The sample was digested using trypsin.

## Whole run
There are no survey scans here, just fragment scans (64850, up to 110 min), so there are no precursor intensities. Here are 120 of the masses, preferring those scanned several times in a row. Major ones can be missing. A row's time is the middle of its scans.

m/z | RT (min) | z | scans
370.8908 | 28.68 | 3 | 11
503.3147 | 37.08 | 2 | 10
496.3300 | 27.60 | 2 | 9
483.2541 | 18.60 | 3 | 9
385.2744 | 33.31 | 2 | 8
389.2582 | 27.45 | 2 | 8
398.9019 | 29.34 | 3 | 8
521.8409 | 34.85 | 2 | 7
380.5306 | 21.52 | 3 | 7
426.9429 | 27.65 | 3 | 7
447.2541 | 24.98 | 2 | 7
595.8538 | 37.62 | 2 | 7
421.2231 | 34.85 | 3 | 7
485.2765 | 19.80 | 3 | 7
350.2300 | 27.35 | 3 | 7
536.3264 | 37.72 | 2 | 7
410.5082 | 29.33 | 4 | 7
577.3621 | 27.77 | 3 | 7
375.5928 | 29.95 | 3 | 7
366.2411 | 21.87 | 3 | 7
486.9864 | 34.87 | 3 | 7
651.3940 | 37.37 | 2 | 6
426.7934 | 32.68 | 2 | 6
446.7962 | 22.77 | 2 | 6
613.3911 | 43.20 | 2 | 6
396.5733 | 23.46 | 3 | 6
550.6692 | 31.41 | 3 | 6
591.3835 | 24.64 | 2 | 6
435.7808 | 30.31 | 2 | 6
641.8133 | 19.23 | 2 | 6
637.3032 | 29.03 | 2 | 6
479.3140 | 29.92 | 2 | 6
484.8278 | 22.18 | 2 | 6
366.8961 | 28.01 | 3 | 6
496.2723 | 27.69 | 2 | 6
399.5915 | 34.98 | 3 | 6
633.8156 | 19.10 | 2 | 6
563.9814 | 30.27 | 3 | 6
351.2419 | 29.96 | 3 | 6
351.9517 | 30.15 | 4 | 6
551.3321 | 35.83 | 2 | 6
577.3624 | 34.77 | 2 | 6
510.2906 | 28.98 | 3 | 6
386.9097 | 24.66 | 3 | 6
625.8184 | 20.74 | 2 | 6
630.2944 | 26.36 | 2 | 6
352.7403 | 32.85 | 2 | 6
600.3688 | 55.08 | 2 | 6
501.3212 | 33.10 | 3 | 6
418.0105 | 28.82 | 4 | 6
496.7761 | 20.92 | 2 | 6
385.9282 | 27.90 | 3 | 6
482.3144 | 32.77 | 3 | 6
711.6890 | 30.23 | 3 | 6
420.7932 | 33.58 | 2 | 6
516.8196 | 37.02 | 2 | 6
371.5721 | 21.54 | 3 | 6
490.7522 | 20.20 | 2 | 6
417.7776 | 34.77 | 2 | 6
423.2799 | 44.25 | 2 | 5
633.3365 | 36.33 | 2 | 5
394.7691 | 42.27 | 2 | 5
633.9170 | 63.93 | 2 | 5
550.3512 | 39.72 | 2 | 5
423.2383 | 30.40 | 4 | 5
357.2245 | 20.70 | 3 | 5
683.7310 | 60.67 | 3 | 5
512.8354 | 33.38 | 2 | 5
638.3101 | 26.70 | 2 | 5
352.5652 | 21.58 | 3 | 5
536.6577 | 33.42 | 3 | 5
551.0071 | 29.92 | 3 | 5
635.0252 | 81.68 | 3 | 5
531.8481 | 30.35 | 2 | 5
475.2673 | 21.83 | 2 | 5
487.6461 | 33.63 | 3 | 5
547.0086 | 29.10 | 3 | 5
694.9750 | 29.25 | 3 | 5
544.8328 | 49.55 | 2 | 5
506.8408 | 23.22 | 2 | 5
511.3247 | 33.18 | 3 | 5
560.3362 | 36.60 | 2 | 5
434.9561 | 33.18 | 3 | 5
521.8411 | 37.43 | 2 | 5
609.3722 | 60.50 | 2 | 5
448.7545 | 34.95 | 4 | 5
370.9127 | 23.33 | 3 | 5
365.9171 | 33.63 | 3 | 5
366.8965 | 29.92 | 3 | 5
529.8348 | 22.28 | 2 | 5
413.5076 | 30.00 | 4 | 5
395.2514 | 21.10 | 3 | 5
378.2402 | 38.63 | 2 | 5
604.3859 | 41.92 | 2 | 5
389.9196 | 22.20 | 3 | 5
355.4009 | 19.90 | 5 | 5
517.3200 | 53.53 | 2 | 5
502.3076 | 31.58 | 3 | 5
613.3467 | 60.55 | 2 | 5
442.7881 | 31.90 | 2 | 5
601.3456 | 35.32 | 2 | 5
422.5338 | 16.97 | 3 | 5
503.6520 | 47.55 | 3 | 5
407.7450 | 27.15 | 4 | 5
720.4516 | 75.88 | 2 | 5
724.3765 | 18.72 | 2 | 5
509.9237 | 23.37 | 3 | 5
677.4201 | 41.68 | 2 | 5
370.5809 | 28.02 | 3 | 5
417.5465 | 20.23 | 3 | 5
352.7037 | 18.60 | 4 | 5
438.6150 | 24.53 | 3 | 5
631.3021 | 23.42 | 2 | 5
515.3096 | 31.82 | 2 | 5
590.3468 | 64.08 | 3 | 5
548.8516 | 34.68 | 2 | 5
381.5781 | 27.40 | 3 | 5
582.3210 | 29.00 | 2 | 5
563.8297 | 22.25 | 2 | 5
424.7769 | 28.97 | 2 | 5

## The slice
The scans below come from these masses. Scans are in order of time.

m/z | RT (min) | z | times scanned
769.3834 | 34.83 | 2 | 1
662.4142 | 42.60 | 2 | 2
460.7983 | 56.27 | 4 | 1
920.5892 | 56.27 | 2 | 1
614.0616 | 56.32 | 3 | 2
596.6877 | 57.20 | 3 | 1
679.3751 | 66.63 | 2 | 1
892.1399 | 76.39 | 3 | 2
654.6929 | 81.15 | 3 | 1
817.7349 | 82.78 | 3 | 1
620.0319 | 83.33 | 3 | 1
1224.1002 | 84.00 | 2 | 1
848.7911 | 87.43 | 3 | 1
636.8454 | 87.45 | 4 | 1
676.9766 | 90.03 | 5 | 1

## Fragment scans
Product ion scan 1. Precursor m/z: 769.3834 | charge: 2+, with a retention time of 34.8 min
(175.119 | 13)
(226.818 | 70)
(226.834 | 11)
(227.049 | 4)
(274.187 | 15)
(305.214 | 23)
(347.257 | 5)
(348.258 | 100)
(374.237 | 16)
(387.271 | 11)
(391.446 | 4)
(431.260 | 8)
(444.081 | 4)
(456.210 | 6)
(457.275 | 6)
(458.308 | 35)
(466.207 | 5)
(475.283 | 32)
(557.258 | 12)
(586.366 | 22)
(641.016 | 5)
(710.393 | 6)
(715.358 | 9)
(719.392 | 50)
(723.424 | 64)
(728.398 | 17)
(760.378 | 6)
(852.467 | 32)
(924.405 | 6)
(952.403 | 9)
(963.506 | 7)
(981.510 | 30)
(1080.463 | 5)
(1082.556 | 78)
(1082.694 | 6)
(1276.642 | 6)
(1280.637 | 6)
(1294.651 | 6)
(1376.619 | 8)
Sequences that fit:
1. [TMTpro]-C[Trioxidation]TEEHQAIVR (prob. 0.90)
What each peak is: y1 175.119 | y2 274.187 | tag ion 305.214 | y3 387.271 | b1 456.210 | y4 458.308 | internal EHQA 466.207 | b2 557.258 | y5 586.366 | y6 723.424 | p-H2O++ 760.378 | y7 852.467 | a5 924.405 | b5 952.403 | y8-H2O 963.506 | y8 981.510 | b6 1080.463 | y9 1082.556

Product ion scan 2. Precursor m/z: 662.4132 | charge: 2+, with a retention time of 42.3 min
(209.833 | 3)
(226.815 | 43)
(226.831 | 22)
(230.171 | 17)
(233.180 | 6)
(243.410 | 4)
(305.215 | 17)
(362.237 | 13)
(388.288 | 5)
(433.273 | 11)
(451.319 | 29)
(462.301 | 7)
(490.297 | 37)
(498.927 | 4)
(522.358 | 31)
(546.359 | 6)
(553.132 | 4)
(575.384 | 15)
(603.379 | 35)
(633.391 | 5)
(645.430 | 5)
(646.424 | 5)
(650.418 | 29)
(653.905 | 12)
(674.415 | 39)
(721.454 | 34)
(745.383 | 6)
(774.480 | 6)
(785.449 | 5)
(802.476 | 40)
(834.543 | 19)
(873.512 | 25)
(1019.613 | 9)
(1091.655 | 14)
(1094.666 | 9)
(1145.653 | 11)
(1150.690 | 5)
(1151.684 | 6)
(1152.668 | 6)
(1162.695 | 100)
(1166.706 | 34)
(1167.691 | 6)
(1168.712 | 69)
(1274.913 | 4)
Sequences that fit:
1. [TMTpro]-GQLAQAK[TMTpro] (prob. 0.99)
What each peak is: tag ion 305.215 | b1 362.237 | y1 451.319 | a2 462.301 | b2 490.297 | y2 522.358 | a3 575.384 | b3 603.379 | y3-NH3 633.391 | a4 646.424 | y3 650.418 | p-NH3++ 653.905 | b4 674.415 | y4 721.454 | a5 774.480 | b5-NH3 785.449 | b5 802.476 | y5 834.543 | b6 873.512

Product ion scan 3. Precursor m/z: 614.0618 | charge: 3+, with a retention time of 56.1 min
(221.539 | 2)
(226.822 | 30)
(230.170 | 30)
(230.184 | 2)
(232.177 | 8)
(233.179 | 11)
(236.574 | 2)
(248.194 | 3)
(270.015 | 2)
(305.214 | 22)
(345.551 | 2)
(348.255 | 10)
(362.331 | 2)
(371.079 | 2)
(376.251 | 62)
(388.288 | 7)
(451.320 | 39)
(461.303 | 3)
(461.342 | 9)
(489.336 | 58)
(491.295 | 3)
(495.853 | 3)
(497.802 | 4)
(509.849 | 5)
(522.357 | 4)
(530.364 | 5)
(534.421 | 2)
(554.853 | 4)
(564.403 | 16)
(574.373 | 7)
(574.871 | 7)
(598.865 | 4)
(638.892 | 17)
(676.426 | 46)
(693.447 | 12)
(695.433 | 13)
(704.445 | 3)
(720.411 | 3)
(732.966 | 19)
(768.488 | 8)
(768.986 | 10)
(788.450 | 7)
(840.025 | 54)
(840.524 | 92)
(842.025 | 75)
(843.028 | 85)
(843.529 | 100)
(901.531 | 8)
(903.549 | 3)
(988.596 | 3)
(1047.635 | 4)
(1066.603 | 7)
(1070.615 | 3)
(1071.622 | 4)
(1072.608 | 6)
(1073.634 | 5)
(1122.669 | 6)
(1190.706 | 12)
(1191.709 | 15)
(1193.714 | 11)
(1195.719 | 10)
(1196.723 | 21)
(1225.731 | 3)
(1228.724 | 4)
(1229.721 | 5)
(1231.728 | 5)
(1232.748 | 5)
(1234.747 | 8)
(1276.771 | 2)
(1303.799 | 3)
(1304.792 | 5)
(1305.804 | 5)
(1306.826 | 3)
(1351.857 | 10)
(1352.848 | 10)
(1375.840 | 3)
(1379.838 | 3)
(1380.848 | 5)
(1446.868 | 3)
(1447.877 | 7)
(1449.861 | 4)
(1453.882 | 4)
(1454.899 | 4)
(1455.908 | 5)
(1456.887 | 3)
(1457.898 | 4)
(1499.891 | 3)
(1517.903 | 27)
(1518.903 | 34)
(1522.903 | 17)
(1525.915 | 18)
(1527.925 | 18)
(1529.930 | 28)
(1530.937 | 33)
Sequences that fit:
1. [TMTpro]-ALPK[TMTpro]EEIK[TMTpro] (prob. 0.99)
What each peak is: tag ion 305.214 | a1 348.255 | b1 376.251 | y1 451.320 | a2 461.342 | b2 489.336 | b4++ 509.849 | y2 564.403 | b5++ 574.373 | b5++ iso1 574.871 | b6++ 638.892 | y6++ 676.426 | y3 693.447 | b7++ 695.433 | y7++ 732.966 | internal PK[TMTpro]EE 788.450 | internal PK[TMTpro]EEI 901.531 | b6 1276.771

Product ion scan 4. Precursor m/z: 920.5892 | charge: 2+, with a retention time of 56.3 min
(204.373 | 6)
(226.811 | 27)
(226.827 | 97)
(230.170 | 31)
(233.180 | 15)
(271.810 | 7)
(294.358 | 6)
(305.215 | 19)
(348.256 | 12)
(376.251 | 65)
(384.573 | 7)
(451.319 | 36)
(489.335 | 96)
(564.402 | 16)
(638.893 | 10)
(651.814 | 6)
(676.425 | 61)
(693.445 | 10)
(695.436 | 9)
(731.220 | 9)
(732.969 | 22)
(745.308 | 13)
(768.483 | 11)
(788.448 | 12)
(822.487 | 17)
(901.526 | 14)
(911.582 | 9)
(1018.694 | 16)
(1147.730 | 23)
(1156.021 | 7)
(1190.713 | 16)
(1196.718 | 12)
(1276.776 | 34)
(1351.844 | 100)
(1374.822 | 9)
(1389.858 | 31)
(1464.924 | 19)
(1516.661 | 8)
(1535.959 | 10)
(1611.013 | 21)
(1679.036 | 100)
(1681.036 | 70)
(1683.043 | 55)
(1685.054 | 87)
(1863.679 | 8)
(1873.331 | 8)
Same neutral mass as scan 3, at another charge and at about the same time. Recurring here: that scan's b6, b6++, b7++, y1, y2, y3, y6++ and y7++.
Sequences that fit:
1. [TMTpro]-ALPK[TMTpro]EEIK[TMTpro] (prob. 0.99)
What each peak is: tag ion 305.215 | a1 348.256 | b1 376.251 | y1 451.319 | b2 489.335 | y2 564.402 | b6++ 638.893 | y6++ 676.425 | y3 693.445 | b7++ 695.436 | y7++ 732.969 | internal PK[TMTpro]EE 788.448 | y4 822.487 | internal PK[TMTpro]EEI 901.526 | p-H2O++ 911.582 | b4 1018.694 | b5 1147.730 | b6 1276.776 | y6 1351.844 | b7 1389.858 | y7 1464.924

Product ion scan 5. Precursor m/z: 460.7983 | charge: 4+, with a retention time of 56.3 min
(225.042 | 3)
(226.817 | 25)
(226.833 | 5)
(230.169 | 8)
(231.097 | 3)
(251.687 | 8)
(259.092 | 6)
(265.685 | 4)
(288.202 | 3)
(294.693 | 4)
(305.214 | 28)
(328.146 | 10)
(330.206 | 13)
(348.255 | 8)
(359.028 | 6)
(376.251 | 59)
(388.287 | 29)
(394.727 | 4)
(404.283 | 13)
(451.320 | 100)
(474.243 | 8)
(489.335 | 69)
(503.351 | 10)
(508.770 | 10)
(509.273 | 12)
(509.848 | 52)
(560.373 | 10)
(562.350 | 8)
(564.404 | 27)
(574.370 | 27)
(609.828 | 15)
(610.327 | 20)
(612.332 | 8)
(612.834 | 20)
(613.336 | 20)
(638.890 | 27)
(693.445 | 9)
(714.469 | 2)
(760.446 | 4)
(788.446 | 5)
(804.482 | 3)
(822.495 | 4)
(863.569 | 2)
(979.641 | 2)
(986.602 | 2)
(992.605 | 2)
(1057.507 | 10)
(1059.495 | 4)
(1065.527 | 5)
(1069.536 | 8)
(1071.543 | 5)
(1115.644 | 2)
Same neutral mass as scan 4, in a different charge state and at about the same time. Recurring here: scan 4's b1, b2, b6++, y1, y2, y3 and y4.
Sequences that fit:
1. [TMTpro]-ALPK[TMTpro]EEIK[TMTpro] (prob. 0.99)
What each peak is: internal EE-CO 231.097 | internal EE 259.092 | tag ion 305.214 | a1 348.255 | b1 376.251 | y1 451.320 | b2 489.335 | b4++ 509.848 | internal K[TMTpro]E 562.350 | y2 564.404 | b5++ 574.370 | b6++ 638.890 | y3 693.445 | internal PK[TMTpro]EE 788.446 | y4-H2O 804.482 | y4 822.495

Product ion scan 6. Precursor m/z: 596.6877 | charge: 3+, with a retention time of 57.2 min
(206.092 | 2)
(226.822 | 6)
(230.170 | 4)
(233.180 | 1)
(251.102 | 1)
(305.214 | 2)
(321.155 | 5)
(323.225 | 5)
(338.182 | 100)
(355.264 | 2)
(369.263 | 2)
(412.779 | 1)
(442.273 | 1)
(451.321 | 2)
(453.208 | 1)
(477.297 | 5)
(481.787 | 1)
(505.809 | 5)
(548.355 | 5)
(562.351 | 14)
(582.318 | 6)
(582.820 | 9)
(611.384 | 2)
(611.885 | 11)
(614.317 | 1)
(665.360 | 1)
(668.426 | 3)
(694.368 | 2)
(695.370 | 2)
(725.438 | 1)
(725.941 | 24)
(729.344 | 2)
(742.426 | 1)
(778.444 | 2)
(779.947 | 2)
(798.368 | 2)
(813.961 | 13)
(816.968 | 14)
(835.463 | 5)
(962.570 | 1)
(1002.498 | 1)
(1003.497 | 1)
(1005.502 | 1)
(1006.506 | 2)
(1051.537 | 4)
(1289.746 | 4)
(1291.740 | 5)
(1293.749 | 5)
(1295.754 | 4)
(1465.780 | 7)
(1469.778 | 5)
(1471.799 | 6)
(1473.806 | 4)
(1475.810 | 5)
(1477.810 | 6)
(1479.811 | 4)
Sequences that fit:
1. [TMTpro]-K[TMTpro]SEGLVIDYR (prob. 0.99)
What each peak is: tag ion 305.214 | y2-NH3 321.155 | y2 338.182 | b1++ 369.263 | b2++ 412.779 | y3 453.208 | b3++ 477.297 | b4++ 505.809 | b5++ 562.351 | b6++ 611.885 | y5 665.360 | b7++ 668.426 | b8++ 725.941 | y6 778.444 | y7 835.463 | y9 1051.537

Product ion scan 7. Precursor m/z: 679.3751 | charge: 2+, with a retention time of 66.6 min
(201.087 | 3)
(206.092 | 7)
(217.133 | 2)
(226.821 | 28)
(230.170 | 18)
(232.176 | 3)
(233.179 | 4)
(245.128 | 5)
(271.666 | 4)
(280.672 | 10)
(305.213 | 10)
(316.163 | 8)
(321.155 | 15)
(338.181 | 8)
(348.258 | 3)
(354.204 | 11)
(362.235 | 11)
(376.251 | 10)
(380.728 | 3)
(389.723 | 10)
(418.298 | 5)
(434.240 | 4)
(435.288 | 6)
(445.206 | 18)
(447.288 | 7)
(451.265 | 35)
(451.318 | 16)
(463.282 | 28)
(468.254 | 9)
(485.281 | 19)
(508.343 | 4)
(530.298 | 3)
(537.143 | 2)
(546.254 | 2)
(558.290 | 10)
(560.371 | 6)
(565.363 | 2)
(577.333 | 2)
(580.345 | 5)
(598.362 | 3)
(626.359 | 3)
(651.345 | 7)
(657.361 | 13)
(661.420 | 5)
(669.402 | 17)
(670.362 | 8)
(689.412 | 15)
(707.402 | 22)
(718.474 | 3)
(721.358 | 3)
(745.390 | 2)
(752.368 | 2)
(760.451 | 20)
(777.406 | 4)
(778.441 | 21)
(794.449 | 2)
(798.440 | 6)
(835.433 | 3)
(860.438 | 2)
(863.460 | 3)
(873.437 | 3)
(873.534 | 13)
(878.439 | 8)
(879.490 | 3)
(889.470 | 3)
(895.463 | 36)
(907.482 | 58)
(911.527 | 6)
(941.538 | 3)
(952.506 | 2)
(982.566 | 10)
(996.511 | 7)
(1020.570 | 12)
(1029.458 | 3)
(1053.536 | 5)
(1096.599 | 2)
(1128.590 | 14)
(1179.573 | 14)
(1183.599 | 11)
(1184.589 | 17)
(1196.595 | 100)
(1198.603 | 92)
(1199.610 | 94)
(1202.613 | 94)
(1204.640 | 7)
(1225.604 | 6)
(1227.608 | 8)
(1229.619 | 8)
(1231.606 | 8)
Sequences that fit:
1. [TMTpro]-GTPFAEIYR (prob. 0.99)
What each peak is: tag ion 305.213 | internal PFA 316.163 | y2-NH3 321.155 | y2 338.181 | b1 362.235 | y3-NH3 434.240 | a2 435.288 | internal PFAE 445.206 | y3 451.265 | b2 463.282 | internal PFAEI 558.290 | y5 651.345 | p-H2O++ 670.362 | b4 707.402 | internal PFAEIY 721.358 | b5 778.441 | y7-NH3 878.439 | a6 879.490 | b6-H2O 889.470 | y7 895.463 | b6 907.482 | y8 996.511 | b7 1020.570

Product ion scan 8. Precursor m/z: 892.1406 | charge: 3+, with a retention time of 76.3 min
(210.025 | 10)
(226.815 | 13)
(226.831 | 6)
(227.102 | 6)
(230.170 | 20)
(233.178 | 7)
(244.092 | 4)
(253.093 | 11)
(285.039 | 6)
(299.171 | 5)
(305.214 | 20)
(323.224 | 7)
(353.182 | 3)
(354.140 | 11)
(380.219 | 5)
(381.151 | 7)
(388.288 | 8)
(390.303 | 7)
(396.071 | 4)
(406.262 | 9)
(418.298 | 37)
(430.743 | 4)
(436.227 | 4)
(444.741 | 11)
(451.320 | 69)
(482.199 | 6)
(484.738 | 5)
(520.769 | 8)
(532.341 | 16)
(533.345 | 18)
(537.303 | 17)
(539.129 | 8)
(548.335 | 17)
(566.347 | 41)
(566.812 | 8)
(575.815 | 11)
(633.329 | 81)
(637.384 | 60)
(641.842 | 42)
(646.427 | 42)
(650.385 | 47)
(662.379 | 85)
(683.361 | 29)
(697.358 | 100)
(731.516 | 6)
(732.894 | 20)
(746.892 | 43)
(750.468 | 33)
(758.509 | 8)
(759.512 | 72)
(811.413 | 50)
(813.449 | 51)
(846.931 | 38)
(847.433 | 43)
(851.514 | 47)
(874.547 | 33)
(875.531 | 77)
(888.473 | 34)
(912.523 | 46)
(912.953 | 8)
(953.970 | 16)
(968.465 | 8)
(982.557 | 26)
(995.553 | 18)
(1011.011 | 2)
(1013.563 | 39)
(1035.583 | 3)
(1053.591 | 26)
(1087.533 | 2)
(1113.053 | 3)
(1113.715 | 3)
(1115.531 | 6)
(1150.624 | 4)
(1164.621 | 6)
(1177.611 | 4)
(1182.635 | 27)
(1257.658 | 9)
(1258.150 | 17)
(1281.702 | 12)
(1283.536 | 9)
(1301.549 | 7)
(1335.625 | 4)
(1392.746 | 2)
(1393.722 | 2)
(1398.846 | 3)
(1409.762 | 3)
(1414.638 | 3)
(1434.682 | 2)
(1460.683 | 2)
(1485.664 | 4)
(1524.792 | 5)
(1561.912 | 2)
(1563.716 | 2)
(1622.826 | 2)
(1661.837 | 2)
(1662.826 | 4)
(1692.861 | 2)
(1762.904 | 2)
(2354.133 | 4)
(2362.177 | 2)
Sequences that fit:
1. [TMTpro]-TMIYVTHDQVEAMTLADK[TMTpro] (prob. 0.99)
What each peak is: internal DQ 244.092 | internal HD 253.093 | tag ion 305.214 | internal THD 354.140 | internal HDQ 381.151 | b1 406.262 | y1 451.320 | internal THDQ 482.199 | b2 537.303 | y2-H2O 548.335 | y2 566.347 | b7-H2O++ 566.812 | b7++ 575.815 | b8++ 633.329 | y3 637.384 | b3 650.385 | b9++ 697.358 | b10++ 746.892 | y4 750.468 | b11++ 811.413 | b4 813.449 | b12++ 846.931 | b12++ iso1 847.433 | y5 851.514 | b5 912.523 | b14-H2O++ 953.970 | y6 982.557 | b6-H2O 995.553 | b15-NH3++ 1011.011 | b6 1013.563 | y7-H2O 1035.583 | y7 1053.591 | b7 1150.624 | y8-H2O 1164.621 | y8 1182.635 | y9 1281.702 | y10-NH3 1392.746 | b9 1393.722 | y10 1409.762 | y11 1524.792 | y12 1661.837 | y12 iso1 1662.826 | b12 1692.861 | y13 1762.904

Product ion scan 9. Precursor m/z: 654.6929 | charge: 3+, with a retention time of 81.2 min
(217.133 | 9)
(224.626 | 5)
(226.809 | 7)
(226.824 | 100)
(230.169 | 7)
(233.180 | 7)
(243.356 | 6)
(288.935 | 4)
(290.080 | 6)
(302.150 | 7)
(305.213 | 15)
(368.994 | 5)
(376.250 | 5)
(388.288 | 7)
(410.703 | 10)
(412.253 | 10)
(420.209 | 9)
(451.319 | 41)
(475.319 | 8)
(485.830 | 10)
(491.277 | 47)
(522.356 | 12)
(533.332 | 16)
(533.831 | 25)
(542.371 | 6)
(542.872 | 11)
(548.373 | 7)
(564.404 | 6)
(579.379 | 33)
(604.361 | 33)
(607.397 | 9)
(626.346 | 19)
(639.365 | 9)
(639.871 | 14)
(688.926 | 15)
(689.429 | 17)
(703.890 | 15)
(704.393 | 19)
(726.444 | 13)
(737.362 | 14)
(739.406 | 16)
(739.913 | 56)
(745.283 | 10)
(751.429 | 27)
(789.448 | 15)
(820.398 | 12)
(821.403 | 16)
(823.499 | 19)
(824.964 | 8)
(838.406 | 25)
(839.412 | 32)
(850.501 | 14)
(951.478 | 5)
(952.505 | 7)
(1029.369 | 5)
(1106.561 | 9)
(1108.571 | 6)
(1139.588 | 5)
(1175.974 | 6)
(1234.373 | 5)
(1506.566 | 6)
Sequences that fit:
1. [TMTpro]-GIEFVC[Carbamidomethyl]EPFGAK[TMTpro] (prob. 0.99)
What each peak is: internal PFG 302.150 | tag ion 305.213 | y5++ 412.253 | y1 451.319 | b2 475.319 | y2 522.356 | y3 579.379 | b3 604.361 | y4 726.444 | b4 751.429 | y5 823.499 | b5 850.501

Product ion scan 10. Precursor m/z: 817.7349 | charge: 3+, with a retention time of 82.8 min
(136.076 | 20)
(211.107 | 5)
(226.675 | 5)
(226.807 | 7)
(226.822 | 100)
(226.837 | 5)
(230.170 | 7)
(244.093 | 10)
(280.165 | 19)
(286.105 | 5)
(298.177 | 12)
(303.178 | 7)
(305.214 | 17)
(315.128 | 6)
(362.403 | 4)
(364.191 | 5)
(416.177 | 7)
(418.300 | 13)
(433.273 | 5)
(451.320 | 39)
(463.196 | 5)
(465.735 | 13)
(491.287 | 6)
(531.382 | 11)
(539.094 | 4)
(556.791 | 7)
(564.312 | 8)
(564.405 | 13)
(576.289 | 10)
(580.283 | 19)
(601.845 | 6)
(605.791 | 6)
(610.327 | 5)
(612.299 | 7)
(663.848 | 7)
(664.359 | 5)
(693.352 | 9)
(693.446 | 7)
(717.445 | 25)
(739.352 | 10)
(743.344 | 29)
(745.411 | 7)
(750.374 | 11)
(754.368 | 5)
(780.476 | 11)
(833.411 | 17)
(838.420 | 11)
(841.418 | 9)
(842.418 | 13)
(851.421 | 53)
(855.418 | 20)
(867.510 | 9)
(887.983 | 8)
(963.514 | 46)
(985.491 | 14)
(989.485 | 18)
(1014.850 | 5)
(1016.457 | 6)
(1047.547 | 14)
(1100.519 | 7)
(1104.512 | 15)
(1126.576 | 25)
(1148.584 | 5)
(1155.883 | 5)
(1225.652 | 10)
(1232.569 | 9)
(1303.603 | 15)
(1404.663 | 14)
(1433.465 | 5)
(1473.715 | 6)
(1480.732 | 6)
Sequences that fit:
1. [TMTpro]-WSDGTPVTAQDFVYSW[Trp->Kynurenin]QR (prob. 0.85)
What each peak is: Imm-Y 136.076 | internal TPV-H2O 280.165 | internal TPV 298.177 | y2 303.178 | tag ion 305.214 | internal AQD 315.128 | internal TAQD 416.177 | b1 491.287 | y4 580.283 | internal PVTAQD 612.299 | b3 693.352 | y5 743.344 | b4 750.374 | b5-H2O 833.411 | y6 842.418 | b5 851.421 | y7 989.485 | b7 1047.547 | y8 1104.512 | b8 1148.584 | y9 1232.569 | y10 1303.603 | y11 1404.663

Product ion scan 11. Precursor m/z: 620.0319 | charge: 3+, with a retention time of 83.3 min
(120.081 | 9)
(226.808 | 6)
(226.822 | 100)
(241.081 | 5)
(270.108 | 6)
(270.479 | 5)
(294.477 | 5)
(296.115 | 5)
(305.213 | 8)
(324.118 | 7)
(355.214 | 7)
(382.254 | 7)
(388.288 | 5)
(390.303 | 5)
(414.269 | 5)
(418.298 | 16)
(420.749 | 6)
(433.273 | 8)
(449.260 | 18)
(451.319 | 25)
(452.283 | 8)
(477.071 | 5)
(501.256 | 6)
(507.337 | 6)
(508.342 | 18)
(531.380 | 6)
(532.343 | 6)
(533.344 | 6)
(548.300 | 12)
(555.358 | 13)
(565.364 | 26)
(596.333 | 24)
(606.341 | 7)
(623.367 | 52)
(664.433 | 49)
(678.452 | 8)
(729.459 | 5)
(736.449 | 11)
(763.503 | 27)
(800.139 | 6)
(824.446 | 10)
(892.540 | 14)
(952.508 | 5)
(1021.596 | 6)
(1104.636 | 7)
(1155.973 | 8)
Sequences that fit:
1. [TMTpro]-FLVVEETIN[Deamidated]GK[TMTpro] (prob. 0.99)
What each peak is: Imm-F 120.081 | tag ion 305.213 | y1 451.319 | b1 452.283 | y2 508.342 | y7++ 548.300 | b2 565.364 | y3-NH3 606.341 | y3 623.367 | b3 664.433 | y4 736.449 | b4 763.503 | b5 892.540 | b6 1021.596 | b7-H2O 1104.636

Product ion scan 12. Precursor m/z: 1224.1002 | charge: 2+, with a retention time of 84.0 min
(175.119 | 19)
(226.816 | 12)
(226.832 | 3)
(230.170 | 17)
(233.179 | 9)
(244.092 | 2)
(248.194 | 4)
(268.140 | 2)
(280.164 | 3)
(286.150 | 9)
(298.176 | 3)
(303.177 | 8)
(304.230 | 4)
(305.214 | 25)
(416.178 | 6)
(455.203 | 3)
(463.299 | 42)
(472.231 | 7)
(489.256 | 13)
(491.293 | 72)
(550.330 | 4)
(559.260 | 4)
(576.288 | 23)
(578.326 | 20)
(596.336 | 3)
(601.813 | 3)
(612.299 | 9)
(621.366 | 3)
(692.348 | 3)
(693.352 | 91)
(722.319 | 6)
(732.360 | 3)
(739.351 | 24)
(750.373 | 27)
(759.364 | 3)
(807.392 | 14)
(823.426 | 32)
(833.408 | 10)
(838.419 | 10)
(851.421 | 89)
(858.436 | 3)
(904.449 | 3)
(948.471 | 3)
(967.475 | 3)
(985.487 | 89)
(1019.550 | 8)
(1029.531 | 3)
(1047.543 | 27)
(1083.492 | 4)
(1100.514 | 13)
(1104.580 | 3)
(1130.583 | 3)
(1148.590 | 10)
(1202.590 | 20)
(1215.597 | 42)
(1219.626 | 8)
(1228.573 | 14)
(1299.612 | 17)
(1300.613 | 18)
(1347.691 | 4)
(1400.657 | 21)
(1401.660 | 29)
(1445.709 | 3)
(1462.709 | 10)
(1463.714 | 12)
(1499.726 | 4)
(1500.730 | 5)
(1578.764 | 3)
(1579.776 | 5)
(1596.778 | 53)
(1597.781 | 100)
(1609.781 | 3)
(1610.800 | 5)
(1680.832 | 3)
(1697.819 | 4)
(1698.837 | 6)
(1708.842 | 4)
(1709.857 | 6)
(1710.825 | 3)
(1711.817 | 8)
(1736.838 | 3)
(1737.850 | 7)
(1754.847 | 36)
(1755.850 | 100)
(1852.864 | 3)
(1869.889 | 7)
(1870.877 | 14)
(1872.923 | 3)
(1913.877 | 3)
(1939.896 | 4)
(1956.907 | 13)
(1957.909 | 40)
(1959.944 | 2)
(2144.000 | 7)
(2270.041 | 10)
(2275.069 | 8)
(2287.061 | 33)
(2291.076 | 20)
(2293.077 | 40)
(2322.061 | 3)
Compared with scan 10, this peptide measures about 4.00 Da lighter. Shared peaks include scan 10's b1, b3, b4, b5, b7, b8 and y2. Moved by the same mass: that scan's y4 to 576.288, y5 to 739.351, y6 to 838.419, y7 to 985.487, y8 to 1100.514.
Sequences that fit:
1. [TMTpro]-WSDGTPVTAQDFVYSWQR (prob. 0.99)
What each peak is: y1 175.119 | internal QD 244.092 | internal TPV-H2O 280.164 | y2-NH3 286.150 | internal TPV 298.176 | y2 303.177 | tag ion 305.214 | internal TAQD 416.178 | a1 463.299 | y3-NH3 472.231 | y3 489.256 | b1 491.293 | a2 550.330 | y4-NH3 559.260 | y4 576.288 | b2 578.326 | internal PVTAQD 612.299 | b3 693.352 | y5-NH3 722.319 | b4-H2O 732.360 | y5 739.351 | b4 750.373 | a5 823.426 | b5-H2O 833.408 | y6 838.419 | b5 851.421 | b6 948.471 | y7-H2O 967.475 | y7 985.487 | a7 1019.550 | b7-H2O 1029.531 | b7 1047.543 | y8-NH3 1083.492 | y8 1100.514 | b8-H2O 1130.583 | b8 1148.590 | p-NH3++ 1215.597 | b9 1219.626 | y9 1228.573 | y10 1299.612 | y10 iso1 1300.613 | b10 1347.691 | y11 1400.657 | y11 iso1 1401.660 | b11 1462.709 | b11 iso1 1463.714 | y12 1499.726 | y12 iso1 1500.730 | y13-H2O 1578.764 | y13-H2O iso1 1579.776 | y13 1596.778 | y13 iso1 1597.781 | b12 1609.781 | y14 1697.819 | b13 1708.842 | b13 iso1 1709.857 | y15-H2O 1736.838 | y15 1754.847 | y16 1869.889 | y16 iso1 1870.877 | y17-NH3 1939.896 | y17 1956.907

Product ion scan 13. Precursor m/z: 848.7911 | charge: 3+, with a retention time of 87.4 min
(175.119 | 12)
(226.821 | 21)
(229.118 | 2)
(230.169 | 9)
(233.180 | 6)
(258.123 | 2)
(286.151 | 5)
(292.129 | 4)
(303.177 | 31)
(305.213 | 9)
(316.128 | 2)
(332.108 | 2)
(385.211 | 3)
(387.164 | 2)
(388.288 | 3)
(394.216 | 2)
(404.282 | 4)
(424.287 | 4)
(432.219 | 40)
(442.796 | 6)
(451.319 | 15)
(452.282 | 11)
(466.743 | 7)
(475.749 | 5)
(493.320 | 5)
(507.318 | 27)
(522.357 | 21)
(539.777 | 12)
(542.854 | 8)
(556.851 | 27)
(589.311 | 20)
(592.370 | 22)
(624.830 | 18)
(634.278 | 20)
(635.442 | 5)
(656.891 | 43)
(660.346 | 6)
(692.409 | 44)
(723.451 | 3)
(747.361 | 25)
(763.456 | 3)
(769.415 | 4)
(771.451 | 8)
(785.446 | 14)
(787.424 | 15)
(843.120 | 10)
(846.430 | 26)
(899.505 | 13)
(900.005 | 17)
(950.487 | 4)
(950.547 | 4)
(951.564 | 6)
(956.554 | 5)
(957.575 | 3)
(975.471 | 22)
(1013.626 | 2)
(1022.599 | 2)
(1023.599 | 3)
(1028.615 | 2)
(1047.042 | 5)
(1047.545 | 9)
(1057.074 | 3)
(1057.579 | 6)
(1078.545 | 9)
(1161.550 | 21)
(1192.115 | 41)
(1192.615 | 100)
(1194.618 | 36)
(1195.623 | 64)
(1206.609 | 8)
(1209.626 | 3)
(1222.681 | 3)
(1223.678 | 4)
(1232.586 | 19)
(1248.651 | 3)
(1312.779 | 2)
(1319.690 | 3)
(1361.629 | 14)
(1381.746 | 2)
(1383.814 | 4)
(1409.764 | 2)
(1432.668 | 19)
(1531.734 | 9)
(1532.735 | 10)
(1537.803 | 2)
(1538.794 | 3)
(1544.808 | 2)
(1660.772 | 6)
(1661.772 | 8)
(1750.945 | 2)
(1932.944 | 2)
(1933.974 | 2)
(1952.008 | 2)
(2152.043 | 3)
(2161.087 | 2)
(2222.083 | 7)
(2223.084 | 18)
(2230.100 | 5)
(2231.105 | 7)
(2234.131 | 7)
Sequences that fit:
1. [TMTpro]-FK[TMTpro]EVAEAWEVLSDEQR (prob. 0.99)
What each peak is: y1 175.119 | internal EV 229.118 | internal AW 258.123 | y2-NH3 286.151 | y2 303.177 | tag ion 305.213 | internal WE 316.128 | internal SDE 332.108 | internal EAW 387.164 | a1 424.287 | y3 432.219 | b2++ 442.796 | b1 452.282 | b3++ 507.318 | b4++ 556.851 | b5++ 592.370 | y5 634.278 | b6++ 656.891 | b7++ 692.409 | y6 747.361 | b8++ 785.446 | p-NH3+++ 843.120 | y7 846.430 | b10++ 899.505 | b10++ iso1 900.005 | y8 975.471 | b3 1013.626 | y15++ 1047.042 | y15++ iso1 1047.545 | b13++ 1057.074 | b13++ iso1 1057.579 | y9 1161.550 | y10 1232.586 | b6 1312.779 | y11 1361.629 | b7 1383.814 | y12 1432.668 | y13 1531.734 | y13 iso1 1532.735 | y14 1660.772 | y14 iso1 1661.772

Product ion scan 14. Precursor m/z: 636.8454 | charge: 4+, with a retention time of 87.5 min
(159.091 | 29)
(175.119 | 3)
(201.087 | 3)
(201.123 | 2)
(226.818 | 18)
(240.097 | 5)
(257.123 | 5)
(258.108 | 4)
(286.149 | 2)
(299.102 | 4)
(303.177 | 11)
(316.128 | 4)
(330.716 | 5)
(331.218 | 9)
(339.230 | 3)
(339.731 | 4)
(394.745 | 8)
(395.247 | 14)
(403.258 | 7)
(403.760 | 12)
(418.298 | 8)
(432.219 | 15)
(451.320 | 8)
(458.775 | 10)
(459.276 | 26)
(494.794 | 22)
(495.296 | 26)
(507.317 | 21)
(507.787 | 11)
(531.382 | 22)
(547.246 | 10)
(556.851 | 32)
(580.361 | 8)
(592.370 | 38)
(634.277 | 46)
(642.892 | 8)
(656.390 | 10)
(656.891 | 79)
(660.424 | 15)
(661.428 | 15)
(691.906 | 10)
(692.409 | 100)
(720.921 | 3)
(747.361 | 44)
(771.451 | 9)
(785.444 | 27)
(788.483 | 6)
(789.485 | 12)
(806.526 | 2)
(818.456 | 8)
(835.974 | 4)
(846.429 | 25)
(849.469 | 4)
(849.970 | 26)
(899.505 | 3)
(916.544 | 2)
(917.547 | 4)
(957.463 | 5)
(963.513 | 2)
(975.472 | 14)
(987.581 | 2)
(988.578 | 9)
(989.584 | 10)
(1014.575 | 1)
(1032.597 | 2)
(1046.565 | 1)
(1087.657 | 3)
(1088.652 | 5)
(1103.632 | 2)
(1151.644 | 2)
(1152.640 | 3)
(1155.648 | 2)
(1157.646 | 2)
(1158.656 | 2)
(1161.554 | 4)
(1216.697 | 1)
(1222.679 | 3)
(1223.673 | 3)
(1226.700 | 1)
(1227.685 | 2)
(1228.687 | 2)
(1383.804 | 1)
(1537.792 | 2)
The same neutral mass as scan 13, at another charge and at about the same time. Recurring here: scan 13's y1, y2, y3, y5, y6, y7, y8 and y9.
Sequences that fit:
1. [TMTpro]-FK[TMTpro]EVAEAWEVLSDEQR (prob. 0.99)
What each peak is: Imm-W 159.091 | y1 175.119 | internal AE 201.087 | internal LS 201.123 | internal EQ-H2O 240.097 | internal EQ 258.108 | y2-NH3 286.149 | y2 303.177 | internal WE 316.128 | y3 432.219 | b3++ 507.317 | y4 547.246 | b4++ 556.851 | b5++ 592.370 | y5 634.277 | b6++ 656.891 | b7++ 692.409 | y6 747.361 | b8++ 785.444 | y7 846.429 | b9++ 849.970 | b10++ 899.505 | y8-H2O 957.463 | y8 975.472 | y9 1161.554 | b7 1383.804

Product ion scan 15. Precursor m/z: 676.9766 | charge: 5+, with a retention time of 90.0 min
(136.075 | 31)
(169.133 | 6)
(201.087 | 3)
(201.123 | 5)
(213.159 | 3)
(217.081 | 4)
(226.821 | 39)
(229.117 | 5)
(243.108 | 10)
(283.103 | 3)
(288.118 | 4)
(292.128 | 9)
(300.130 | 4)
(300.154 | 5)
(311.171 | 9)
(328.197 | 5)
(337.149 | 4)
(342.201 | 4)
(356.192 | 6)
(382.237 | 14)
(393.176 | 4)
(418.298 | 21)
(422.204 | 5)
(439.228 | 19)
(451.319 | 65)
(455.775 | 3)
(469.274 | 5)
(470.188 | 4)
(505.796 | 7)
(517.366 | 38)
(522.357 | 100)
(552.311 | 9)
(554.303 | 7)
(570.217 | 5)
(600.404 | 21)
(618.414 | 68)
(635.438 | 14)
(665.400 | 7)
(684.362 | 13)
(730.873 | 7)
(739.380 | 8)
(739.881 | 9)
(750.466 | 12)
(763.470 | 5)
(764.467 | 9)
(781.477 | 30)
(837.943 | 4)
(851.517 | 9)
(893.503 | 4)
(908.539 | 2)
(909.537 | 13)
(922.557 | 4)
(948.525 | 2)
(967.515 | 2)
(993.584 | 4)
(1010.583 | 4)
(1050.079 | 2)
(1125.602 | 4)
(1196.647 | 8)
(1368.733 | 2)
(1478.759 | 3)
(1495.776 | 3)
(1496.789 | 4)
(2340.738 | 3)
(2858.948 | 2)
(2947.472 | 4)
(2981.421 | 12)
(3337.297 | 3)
Sequences that fit:
1. [TMTpro]-LVTYQTDANGQPVNQILVEAATDIAK[TMTpro] (prob. 0.99)
What each peak is: Imm-Y 136.075 | internal EA 201.087 | internal VT 201.123 | internal LV 213.159 | internal TD 217.081 | internal VE 229.117 | internal NQ 243.108 | internal TDA 288.118 | internal YQ 292.128 | internal NGQ 300.130 | internal VEA 300.154 | internal PVN 311.171 | internal LVE 342.201 | internal NQI 356.192 | internal TYQ 393.176 | b1 418.298 | internal QPVN 439.228 | y1 451.319 | internal NQIL 469.274 | b2 517.366 | y2 522.357 | internal PVNQI 552.311 | b3-H2O 600.404 | b3 618.414 | y3 635.438 | internal PVNQIL 665.400 | y4 750.466 | b4-H2O 763.470 | b4 781.477 | y5 851.517 | b5 909.537 | y6 922.557 | y7 993.584 | b6 1010.583 | b7 1125.602 | b8 1196.647 | b11 1495.776 | b11 iso1 1496.789

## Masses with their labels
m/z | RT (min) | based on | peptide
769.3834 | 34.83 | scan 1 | [TMTpro]-C[Trioxidation]TEEHQAIVR
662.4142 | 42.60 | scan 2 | [TMTpro]-GQLAQAK[TMTpro]
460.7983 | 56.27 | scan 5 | [TMTpro]-ALPK[TMTpro]EEIK[TMTpro]
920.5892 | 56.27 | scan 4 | [TMTpro]-ALPK[TMTpro]EEIK[TMTpro]
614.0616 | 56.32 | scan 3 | [TMTpro]-ALPK[TMTpro]EEIK[TMTpro]
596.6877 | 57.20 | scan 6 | [TMTpro]-K[TMTpro]SEGLVIDYR
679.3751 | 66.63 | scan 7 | [TMTpro]-GTPFAEIYR
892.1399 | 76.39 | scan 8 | [TMTpro]-TMIYVTHDQVEAMTLADK[TMTpro]
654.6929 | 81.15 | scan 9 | [TMTpro]-GIEFVC[Carbamidomethyl]EPFGAK[TMTpro]
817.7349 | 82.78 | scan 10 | [TMTpro]-WSDGTPVTAQDFVYSW[Trp->Kynurenin]QR
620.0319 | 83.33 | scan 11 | [TMTpro]-FLVVEETIN[Deamidated]GK[TMTpro]
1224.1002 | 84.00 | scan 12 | [TMTpro]-WSDGTPVTAQDFVYSWQR
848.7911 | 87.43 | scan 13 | [TMTpro]-FK[TMTpro]EVAEAWEVLSDEQR
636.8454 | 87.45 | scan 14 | [TMTpro]-FK[TMTpro]EVAEAWEVLSDEQR
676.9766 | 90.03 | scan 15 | [TMTpro]-LVTYQTDANGQPVNQILVEAATDIAK[TMTpro]